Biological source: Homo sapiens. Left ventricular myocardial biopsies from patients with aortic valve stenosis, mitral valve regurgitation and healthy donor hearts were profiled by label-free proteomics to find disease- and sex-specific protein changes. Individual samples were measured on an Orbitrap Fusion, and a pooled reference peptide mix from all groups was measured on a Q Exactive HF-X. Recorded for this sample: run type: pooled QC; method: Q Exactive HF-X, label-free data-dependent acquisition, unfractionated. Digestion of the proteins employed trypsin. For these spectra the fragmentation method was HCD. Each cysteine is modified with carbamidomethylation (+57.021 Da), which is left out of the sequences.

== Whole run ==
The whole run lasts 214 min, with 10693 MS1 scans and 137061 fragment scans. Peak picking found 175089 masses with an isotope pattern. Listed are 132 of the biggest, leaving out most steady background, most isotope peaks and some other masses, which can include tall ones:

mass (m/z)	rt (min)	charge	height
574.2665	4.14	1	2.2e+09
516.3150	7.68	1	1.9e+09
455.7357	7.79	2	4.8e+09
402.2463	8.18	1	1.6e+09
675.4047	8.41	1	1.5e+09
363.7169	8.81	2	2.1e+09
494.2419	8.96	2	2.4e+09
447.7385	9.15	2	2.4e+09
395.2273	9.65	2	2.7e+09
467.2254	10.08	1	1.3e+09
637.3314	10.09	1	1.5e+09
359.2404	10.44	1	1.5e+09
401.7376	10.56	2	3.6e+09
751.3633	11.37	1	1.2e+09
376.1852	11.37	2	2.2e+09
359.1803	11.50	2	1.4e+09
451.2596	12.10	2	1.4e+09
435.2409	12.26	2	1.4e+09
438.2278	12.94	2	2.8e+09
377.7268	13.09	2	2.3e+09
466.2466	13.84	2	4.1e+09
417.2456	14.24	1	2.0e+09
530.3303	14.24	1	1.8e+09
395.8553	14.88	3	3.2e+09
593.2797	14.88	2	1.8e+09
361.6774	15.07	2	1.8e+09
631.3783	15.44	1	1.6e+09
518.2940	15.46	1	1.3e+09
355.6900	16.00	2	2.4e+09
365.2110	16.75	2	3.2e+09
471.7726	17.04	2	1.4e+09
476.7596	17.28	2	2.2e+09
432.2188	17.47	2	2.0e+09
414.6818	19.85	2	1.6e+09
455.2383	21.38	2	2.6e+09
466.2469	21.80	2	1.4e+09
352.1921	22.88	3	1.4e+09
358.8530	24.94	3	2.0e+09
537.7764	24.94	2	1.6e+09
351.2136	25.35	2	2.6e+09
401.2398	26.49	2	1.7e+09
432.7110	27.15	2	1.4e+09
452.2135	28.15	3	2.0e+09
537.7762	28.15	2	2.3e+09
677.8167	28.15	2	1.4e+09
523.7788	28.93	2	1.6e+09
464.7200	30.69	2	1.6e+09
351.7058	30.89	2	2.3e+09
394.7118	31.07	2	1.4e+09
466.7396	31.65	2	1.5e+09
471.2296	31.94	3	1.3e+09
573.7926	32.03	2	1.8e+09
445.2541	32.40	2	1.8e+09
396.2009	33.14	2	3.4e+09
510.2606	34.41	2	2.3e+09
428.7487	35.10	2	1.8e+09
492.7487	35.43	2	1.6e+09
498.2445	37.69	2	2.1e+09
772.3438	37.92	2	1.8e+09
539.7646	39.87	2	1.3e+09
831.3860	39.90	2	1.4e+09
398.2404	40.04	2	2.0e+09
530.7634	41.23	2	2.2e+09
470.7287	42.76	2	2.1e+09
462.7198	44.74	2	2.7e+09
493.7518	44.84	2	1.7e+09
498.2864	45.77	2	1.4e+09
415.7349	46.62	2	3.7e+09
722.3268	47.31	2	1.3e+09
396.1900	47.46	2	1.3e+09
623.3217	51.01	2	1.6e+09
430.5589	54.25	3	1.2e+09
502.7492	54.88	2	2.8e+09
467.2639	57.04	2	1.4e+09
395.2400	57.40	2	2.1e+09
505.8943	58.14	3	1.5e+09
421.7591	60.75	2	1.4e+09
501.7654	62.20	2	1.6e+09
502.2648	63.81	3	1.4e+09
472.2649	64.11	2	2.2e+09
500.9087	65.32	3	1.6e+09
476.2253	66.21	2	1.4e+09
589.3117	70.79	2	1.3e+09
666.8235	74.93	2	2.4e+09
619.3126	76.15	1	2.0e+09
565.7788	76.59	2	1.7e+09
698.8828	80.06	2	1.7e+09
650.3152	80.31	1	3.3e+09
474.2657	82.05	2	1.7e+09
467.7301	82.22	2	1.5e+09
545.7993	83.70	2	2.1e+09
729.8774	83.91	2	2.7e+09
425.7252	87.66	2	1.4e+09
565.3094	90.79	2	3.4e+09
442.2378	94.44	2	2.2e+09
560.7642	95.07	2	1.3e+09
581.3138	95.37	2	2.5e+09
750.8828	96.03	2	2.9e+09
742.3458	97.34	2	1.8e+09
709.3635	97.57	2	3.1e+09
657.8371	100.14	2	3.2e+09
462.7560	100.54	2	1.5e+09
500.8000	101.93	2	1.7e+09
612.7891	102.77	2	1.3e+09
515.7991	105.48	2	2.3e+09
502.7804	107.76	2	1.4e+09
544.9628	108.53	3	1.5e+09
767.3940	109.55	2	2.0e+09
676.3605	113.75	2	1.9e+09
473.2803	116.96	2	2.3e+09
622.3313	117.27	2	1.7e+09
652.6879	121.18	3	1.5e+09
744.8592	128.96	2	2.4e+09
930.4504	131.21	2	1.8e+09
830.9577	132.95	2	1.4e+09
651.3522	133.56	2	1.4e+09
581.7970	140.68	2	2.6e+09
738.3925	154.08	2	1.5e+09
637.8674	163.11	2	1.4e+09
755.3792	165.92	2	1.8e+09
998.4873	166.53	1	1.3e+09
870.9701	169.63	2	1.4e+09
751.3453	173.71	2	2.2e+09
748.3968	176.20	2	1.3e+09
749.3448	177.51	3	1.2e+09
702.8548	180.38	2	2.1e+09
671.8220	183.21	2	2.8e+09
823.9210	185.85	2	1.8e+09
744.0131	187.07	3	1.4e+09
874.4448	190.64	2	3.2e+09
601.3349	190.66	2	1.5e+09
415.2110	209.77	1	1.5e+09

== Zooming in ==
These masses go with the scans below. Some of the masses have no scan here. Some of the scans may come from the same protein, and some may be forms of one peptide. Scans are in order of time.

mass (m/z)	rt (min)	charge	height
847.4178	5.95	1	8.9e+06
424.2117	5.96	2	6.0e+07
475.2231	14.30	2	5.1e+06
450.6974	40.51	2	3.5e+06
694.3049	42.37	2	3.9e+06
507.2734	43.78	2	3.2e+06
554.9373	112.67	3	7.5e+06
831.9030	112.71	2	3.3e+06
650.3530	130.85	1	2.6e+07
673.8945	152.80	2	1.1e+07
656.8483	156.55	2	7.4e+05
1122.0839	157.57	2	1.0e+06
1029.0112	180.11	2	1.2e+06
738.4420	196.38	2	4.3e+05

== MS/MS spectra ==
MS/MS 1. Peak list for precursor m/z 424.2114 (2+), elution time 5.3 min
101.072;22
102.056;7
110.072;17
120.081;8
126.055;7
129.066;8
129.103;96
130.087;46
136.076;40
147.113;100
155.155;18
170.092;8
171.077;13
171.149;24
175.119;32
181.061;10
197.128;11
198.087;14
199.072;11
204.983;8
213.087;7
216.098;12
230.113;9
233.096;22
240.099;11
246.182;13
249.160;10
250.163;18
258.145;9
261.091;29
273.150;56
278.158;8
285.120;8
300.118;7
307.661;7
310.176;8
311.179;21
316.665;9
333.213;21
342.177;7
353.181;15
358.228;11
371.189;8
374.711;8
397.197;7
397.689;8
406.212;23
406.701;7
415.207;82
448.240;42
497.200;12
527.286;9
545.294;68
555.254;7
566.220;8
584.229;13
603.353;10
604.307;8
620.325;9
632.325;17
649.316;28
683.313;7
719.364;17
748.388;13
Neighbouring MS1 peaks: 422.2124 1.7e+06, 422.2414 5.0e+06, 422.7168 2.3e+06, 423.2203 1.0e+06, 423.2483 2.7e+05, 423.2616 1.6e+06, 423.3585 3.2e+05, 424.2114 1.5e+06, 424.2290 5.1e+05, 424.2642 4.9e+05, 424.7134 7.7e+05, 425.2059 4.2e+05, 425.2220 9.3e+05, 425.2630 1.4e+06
Interpreted peaks:
| m/z | ion |
|---|---|
| 147.11 | y1 +K |
| 246.18 | y2 +V |
| 333.21 | y3 +S |
| 448.24 | y4 +D |
| 545.29 | y5 +P |
| 273.15 | y5++ |
| 632.33 | y6 +S |
| 316.67 | y6++ |
| 719.36 | y7 +S |
| 216.10 | b2 +QS |
| 129.10 | y1-H2O |
| 130.09 | y1-NH3 |
| 527.29 | y5-H2O |
| 307.66 | y6-H2O++ |
| 198.09 | b2-H2O |
| 199.07 | b2-NH3 |
| 285.12 | b3-H2O |
| 497.20 | b5-H2O |
| 584.23 | b6-H2O |
| 101.07 | a1 |
| 415.21 | precursor-H2O++ |
| 213.09 | int. PD |
| 300.12 | int. SPD |
Peptide candidates:
1) QSSPDSVK [0.99]
Source protein: Collagen alpha-3(VI) chain (COL6A3, P12111)

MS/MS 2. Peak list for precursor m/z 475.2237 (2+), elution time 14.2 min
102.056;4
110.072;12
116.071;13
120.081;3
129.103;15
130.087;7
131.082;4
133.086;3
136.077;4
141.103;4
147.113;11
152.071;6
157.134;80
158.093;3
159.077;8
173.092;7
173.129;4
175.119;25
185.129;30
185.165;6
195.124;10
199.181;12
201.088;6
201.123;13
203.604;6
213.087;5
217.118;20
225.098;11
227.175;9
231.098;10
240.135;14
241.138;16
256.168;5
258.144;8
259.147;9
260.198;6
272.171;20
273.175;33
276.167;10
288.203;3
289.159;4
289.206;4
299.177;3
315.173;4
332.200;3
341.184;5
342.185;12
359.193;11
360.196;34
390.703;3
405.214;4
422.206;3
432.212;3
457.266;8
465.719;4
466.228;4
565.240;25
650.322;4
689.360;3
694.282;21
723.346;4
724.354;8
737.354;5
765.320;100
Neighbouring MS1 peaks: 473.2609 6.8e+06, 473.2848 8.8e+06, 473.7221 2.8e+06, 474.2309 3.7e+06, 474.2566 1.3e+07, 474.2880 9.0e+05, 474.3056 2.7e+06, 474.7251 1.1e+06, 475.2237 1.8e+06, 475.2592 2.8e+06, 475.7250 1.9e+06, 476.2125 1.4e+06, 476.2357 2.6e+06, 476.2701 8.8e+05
Interpreted peaks:
| m/z | ion |
|---|---|
| 175.12 | y1 +R |
| 276.17 | y2 +T |
| 405.21 | y3 +E |
| 565.24 | y4 +C |
| 694.28 | y5 +E |
| 765.32 | y6 +A |
| 185.13 | b2 +AI |
| 256.17 | b3 +A |
| 158.09 | y1-NH3 |
| 157.13 | a2 |
| 102.06 | imm(E) |
Peptide candidates:
1) AIAECETR [0.99]
Source protein: NAD-dependent protein deacylase sirtuin-5, mitochondrial (SIRT5, Q9NXA8)

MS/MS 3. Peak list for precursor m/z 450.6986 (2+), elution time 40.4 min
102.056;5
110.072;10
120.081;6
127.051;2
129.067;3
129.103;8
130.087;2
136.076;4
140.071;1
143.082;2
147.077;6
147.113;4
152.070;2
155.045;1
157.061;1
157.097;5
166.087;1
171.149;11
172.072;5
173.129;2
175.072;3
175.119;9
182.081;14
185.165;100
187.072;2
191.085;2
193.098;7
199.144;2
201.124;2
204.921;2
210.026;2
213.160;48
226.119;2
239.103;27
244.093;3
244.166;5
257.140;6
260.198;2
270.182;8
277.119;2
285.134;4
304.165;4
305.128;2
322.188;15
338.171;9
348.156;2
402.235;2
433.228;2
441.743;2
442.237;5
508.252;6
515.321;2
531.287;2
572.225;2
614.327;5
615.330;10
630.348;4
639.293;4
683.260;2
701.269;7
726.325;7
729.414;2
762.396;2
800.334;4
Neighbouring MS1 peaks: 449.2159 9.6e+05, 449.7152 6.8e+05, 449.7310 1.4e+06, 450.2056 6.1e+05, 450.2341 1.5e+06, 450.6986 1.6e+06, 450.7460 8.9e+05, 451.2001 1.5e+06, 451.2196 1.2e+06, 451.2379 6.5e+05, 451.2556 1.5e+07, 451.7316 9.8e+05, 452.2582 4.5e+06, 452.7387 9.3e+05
Interpreted peaks:
| m/z | ion |
|---|---|
| 175.12 | y1 +R |
| 322.19 | y2 +F |
| 508.25 | y4 +AD |
| 639.29 | y5 +M |
| 726.33 | y6 +S |
| 175.07 | b2 +SS |
| 157.06 | b2-H2O |
| 244.09 | b3-H2O |
| 147.08 | a2 |
| 120.08 | imm(F) |
Peptide candidates:
1) SSSMADFR [0.80]
Source protein: NAD-dependent protein deacylase sirtuin-5, mitochondrial (SIRT5, Q9NXA8), if the peptide is right

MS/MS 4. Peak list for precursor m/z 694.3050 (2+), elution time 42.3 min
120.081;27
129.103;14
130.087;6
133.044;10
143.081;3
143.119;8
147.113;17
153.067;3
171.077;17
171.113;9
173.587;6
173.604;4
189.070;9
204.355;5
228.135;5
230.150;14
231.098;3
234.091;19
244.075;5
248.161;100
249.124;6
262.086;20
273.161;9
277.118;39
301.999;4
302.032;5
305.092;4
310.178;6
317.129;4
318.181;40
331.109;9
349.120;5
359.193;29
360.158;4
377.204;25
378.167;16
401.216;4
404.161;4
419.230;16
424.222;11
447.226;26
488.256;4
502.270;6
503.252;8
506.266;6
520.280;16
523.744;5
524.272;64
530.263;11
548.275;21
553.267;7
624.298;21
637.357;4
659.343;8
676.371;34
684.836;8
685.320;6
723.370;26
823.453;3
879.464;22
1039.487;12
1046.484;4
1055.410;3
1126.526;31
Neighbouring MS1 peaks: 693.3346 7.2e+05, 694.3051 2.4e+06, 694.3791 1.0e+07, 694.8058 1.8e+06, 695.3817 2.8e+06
Interpreted peaks:
| m/z | ion |
|---|---|
| 147.11 | y1 +K |
| 310.18 | y2 +Y |
| 424.22 | y3 +N |
| 553.27 | y4 +E |
| 624.30 | y5 +A |
| 723.37 | y6 +V |
| 879.46 | y8 +GV |
| 1039.49 | y9 +C |
| 1126.53 | y10 +S |
| 262.09 | b2 +CT |
| 349.12 | b3 +S |
| 129.10 | y1-H2O |
| 130.09 | y1-NH3 |
| 244.08 | b2-H2O |
| 331.11 | b3-H2O |
| 133.04 | a1 |
| 234.09 | a2 |
| 305.09 | int. SCG |
| 317.13 | int. CGV |
| 404.16 | int. SCGV |
Peptide candidates:
1) CTSCGVVAENYK [0.99]
Source protein: NAD-dependent protein deacylase sirtuin-5, mitochondrial (SIRT5, Q9NXA8)

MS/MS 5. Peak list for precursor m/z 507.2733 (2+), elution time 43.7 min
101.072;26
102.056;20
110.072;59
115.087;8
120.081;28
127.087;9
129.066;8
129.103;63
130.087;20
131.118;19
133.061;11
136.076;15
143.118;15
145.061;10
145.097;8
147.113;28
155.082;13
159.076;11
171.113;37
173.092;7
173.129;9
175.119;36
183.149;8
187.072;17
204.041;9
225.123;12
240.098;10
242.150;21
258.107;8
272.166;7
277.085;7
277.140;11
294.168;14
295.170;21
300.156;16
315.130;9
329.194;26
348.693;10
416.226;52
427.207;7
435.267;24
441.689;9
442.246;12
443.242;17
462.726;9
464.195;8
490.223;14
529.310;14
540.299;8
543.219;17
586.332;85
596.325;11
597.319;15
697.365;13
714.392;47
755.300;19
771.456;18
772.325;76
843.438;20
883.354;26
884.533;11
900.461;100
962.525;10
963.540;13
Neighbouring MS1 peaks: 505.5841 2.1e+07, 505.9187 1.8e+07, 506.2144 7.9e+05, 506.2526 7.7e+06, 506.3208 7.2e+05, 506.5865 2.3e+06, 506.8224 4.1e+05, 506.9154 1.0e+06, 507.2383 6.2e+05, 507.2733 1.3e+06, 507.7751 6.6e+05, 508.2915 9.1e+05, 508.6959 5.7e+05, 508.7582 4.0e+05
Interpreted peaks:
| m/z | ion |
|---|---|
| 175.12 | y1 +R |
| 329.19 | y3 +GP |
| 416.23 | y4 +S |
| 529.31 | y5 +I |
| 586.33 | y6 +G |
| 714.39 | y7 +Q |
| 843.44 | y8 +E |
| 900.46 | y9 +G |
| 171.11 | b2 +IG |
| 300.16 | b3 +E |
| 697.37 | y7-NH3 |
| 348.69 | y7-H2O++ |
| 143.12 | a2 |
| 315.13 | int. GEQ |
| 101.07 | imm(Q) |
| 102.06 | imm(E) |
Peptide candidates:
1) IGEQGISGPR [0.99]
Source protein: Collagen alpha-3(VI) chain (COL6A3, P12111)

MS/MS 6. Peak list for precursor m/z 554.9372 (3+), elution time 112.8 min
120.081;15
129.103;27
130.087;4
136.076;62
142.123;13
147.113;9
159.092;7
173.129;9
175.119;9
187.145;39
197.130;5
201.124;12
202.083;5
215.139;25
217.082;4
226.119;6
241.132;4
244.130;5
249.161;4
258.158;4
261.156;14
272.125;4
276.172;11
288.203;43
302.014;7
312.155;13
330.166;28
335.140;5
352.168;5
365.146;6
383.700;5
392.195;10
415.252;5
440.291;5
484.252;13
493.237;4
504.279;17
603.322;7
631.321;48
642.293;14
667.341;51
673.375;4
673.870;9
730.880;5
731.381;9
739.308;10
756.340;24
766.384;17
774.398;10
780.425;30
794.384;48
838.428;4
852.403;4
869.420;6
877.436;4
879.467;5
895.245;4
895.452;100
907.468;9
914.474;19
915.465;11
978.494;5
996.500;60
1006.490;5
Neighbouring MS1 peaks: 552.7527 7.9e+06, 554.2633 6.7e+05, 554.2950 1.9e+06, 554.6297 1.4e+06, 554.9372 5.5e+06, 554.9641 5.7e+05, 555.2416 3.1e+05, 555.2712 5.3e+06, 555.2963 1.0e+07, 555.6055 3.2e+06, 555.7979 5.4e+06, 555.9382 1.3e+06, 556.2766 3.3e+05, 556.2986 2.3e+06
Interpreted peaks:
| m/z | ion |
|---|---|
| 147.11 | y1 +K |
| 261.16 | y2 +N |
| 392.20 | y3 +M |
| 642.29 | y5 +SY |
| 756.34 | y6 +N |
| 869.42 | y7 +L |
| 258.16 | b2 +TR |
| 484.25 | b4 +PE |
| 631.32 | b5 +F |
| 794.38 | b6 +Y |
| 907.47 | b7 +L |
| 129.10 | y1-H2O |
| 130.09 | y1-NH3 |
| 244.13 | y2-NH3 |
| 739.31 | y6-NH3 |
| 241.13 | b2-NH3 |
| 603.32 | a5 |
| 766.38 | a6 |
| 879.47 | a7 |
| 365.15 | int. NSY |
| 120.08 | imm(F) |
| 136.08 | imm(Y) |
Peptide candidates:
1) TRPEFYLNSYMNK [0.99]
Source protein: Collagen alpha-3(VI) chain (COL6A3, P12111)
Further peaks fit a co-eluting peptide: ITDLYTDLR/2 at m/z 555.30, with y1 175.12, b2 215.14, y2 288.20, b3 330.17, y4 504.28, y5 667.34, y6 780.43, y7 895.45, y8 996.50

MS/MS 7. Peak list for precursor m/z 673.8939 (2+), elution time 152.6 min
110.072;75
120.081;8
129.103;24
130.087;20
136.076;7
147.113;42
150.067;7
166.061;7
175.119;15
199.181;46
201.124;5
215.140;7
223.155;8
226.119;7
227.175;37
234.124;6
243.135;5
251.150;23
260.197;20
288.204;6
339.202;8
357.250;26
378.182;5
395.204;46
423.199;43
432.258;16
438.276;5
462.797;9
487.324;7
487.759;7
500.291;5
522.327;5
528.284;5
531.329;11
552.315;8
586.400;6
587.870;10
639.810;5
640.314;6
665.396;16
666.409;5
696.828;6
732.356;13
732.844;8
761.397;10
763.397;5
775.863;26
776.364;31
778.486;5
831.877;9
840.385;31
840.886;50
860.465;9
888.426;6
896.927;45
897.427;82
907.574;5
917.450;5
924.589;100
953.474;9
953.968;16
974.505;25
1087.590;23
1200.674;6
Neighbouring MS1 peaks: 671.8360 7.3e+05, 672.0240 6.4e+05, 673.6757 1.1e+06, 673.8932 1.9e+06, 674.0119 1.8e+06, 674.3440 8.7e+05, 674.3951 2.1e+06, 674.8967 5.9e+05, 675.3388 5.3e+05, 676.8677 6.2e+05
Interpreted peaks:
| m/z | ion |
|---|---|
| 147.11 | y1 +K |
| 260.20 | y2 +L |
| 487.32 | y4 +NL |
| 924.59 | y8 |
| 462.80 | y8++ |
| 531.33 | y9++ +H |
| 587.87 | y10++ +L |
| 423.20 | b4 |
| 761.40 | b7 +PQI |
| 860.47 | b8 +V |
| 974.51 | b9 +N |
| 487.76 | b9++ |
| 1087.59 | b10 +L |
| 1200.67 | b11 +L |
| 129.10 | y1-H2O |
| 130.09 | y1-NH3 |
| 395.20 | a4 |
| 339.20 | int. PQI |
| 552.32 | int. PQIVN |
| 665.40 | int. PQIVNL |
| 110.07 | imm(H) |
Peptide candidates:
1) GDLHPQIVNLLK [0.99]
Source protein: Collagen alpha-3(VI) chain (COL6A3, P12111)

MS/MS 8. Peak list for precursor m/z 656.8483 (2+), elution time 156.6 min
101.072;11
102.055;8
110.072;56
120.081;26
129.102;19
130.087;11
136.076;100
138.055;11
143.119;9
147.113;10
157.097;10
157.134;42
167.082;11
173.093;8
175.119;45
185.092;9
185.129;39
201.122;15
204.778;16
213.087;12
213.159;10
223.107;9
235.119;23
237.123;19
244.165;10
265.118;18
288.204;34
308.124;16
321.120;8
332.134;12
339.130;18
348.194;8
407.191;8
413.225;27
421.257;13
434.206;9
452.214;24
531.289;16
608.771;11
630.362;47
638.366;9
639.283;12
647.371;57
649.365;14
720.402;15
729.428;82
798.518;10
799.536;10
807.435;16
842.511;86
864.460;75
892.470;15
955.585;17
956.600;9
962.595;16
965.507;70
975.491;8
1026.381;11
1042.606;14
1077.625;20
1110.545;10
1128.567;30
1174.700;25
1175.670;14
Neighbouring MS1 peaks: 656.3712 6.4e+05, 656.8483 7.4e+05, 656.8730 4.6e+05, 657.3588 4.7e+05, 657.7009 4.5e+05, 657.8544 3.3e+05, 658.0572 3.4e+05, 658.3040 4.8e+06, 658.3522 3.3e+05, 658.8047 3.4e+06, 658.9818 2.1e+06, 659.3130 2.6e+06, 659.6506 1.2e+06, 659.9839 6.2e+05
Interpreted peaks:
| m/z | ion |
|---|---|
| 175.12 | y1 +R |
| 421.26 | y3 +FV |
| 649.37 | y5 +LD |
| 720.40 | y6 +A |
| 807.44 | y7 +S |
| 864.46 | y8 +G |
| 965.51 | y9 +T |
| 1128.57 | y10 +Y |
| 185.13 | b2 +AL |
| 348.19 | b3 +Y |
| 1110.55 | y10-H2O |
| 157.13 | a2 |
| 120.08 | imm(F) |
| 136.08 | imm(Y) |
Peptide candidates:
1) ALYTGSALDFVR [0.99]
Source protein: Collagen alpha-3(VI) chain (COL6A3, P12111)

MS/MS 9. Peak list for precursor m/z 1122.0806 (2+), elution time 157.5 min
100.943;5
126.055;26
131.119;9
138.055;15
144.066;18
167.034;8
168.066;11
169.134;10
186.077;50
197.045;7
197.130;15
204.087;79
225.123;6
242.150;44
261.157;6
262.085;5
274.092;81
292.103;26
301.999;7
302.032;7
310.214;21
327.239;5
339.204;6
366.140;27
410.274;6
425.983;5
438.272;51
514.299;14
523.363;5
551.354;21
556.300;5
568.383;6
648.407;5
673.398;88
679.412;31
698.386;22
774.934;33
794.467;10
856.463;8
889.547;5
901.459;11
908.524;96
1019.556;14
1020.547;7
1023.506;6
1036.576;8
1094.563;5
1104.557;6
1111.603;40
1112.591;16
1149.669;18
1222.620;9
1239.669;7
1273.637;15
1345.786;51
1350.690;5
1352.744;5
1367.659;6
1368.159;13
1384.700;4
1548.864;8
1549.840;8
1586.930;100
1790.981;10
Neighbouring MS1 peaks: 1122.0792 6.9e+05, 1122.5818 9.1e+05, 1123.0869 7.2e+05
Interpreted peaks:
| m/z | ion |
|---|---|
| 261.16 | y3 +GGK |
| 514.30 | y6 +PGV |
| 698.39 | y8 +PS |
| 908.52 | y10 +PL |
| 1036.58 | y11 +Q |
| 1149.67 | y12 +L |
| 1345.79 | y14 +PV |
| 673.40 | y14++ |
| 242.15 | b2 +LQ |
| 339.20 | b3 +P |
| 438.27 | b4 +V |
| 551.35 | b5 +L |
| 679.41 | b6 +Q |
| 889.55 | b8 +PL |
| 1019.56 | y11-NH3 |
| 225.12 | b2-NH3 |
| 410.27 | a4 |
| 523.36 | a5 |
| 138.06 | ox HexNAc fragment |
| 144.07 | ox HexNAc fragment |
| 168.07 | ox HexNAc-2H2O |
| 186.08 | ox HexNAc-H2O |
| 204.09 | ox HexNAc |
| 274.09 | ox NeuAc-H2O |
| 292.10 | ox NeuAc |
| 366.14 | ox HexHexNAc |
| 1586.93 | Y0 |
| 169.13 | int. PV-CO |
| 197.13 | int. PV |
| 310.21 | int. PVL |
| 648.41 | int. PVLQPL |
Peptide candidates:
1) LQPVLQPLPS(O-HexNAc1Hex1NeuAc1)PGVGGK [0.90]
Source protein: Collagen alpha-3(VI) chain (COL6A3, P12111)

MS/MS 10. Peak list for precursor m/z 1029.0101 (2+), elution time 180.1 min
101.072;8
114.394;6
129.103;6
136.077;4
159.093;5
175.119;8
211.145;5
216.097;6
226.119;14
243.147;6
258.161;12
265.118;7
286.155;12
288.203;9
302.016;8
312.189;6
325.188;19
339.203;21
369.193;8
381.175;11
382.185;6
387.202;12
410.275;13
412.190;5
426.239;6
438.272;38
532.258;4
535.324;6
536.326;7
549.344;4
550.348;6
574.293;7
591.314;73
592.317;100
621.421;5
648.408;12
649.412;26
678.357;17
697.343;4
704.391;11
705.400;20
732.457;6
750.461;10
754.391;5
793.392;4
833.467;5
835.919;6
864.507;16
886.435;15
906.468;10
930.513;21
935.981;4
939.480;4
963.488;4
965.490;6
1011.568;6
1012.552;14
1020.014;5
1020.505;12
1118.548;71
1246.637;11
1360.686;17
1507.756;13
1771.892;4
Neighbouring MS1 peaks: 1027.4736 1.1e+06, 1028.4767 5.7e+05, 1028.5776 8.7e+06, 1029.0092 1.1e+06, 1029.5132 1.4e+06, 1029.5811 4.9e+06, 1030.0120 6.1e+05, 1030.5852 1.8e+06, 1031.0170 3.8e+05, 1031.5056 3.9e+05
Interpreted peaks:
| m/z | ion |
|---|---|
| 175.12 | y1 +R |
| 288.20 | y2 +L |
| 678.36 | y5 +AW(kyn)E |
| 793.39 | y6 +D |
| 906.47 | y7 +I |
| 1118.55 | y9 +PD |
| 1246.64 | y10 +K |
| 1360.69 | y11 +N |
| 1507.76 | y12 +F |
| 754.39 | y12++ |
| 835.92 | y13++ +Y |
| 886.44 | y14++ +T |
| 935.98 | y15++ +V |
| 286.16 | b2 +WV |
| 387.20 | b3 +T |
| 697.34 | b5 +YF |
| 939.48 | b7 +NK |
| 369.19 | b3-H2O |
| 532.26 | b4-H2O |
| 258.16 | a2 |
| 1020.01 | precursor-H2O++ |
| 1020.51 | precursor-NH3++ |
| 412.19 | int. TYF |
| 136.08 | imm(Y) |
| 159.09 | imm(W) |
Peptide candidates:
1) WVTYFNKPDIDAW(kyn)ELR [0.85]
Source protein: Cytochrome c oxidase subunit 5A, mitochondrial (COX5A, P20674)

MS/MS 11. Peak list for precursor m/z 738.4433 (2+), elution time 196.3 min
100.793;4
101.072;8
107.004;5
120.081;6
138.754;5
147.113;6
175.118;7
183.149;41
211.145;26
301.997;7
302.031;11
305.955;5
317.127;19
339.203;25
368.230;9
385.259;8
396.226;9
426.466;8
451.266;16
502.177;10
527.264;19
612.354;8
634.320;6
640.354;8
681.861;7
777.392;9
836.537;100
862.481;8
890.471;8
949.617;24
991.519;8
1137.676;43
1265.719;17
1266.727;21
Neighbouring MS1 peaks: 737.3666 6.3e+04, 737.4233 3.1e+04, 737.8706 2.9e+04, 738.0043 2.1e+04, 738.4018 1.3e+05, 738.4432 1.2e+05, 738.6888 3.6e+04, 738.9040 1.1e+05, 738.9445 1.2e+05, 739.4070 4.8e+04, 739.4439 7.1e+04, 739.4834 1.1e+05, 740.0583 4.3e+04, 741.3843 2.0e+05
Interpreted peaks:
| m/z | ion |
|---|---|
| 175.12 | y1 +R |
| 385.26 | y3 +PL |
| 836.54 | y8 |
| 949.62 | y9 +L |
| 1137.68 | y11 +GM |
| 1265.72 | y12 +Q |
| 211.15 | b2 +PL |
| 339.20 | b3 +Q |
| 396.23 | b4 +G |
| 527.26 | b5 +M |
| 640.35 | b6 +L |
| 368.23 | y3-NH3 |
| 777.39 | b8-NH3 |
| 890.47 | b9-NH3 |
| 183.15 | a2 |
| 612.35 | a6 |
| 317.13 | int. QGM |
| 101.07 | imm(Q) |
| 1266.73 | y12 isotope |
Peptide candidates:
1) PLQGMLPGLLAPLR [0.99]
Source protein: Collagen alpha-3(VI) chain (COL6A3, P12111)

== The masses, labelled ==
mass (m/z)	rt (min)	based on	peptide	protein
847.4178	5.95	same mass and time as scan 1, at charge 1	QSSPDSVK	COL6A3
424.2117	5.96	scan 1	QSSPDSVK	COL6A3
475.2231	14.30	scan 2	AIAECETR	SIRT5
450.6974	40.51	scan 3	SSSMADFR (uncertain)	SIRT5, if the peptide is right
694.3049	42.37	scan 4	CTSCGVVAENYK	SIRT5
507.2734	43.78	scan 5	IGEQGISGPR	COL6A3
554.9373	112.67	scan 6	TRPEFYLNSYMNK	COL6A3
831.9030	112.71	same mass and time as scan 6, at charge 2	TRPEFYLNSYMNK	COL6A3
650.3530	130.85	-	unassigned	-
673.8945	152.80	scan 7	GDLHPQIVNLLK	COL6A3
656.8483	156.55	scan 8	ALYTGSALDFVR	COL6A3
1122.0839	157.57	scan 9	LQPVLQPLPS(O-HexNAc1Hex1NeuAc1)PGVGGK	COL6A3
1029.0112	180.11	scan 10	WVTYFNKPDIDAW(kyn)ELR	COX5A
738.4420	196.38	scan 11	PLQGMLPGLLAPLR	COL6A3

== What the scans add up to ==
- Scans 1, 5, 6, 7, 8, 9 and 11: 7 peptides of Collagen alpha-3(VI) chain (COL6A3, P12111). These scans cover residues 522-533, 612-625, 1003-1014, 1076-1088, 1216-1231, 1939-1946 and 2242-2251 of its 3177 residues.
- Scans 2 and 4: 2 peptides of NAD-dependent protein deacylase sirtuin-5, mitochondrial (SIRT5, Q9NXA8). These scans cover residues 120-127 and 166-177 of its 310 residues. Scan 3 may belong here too.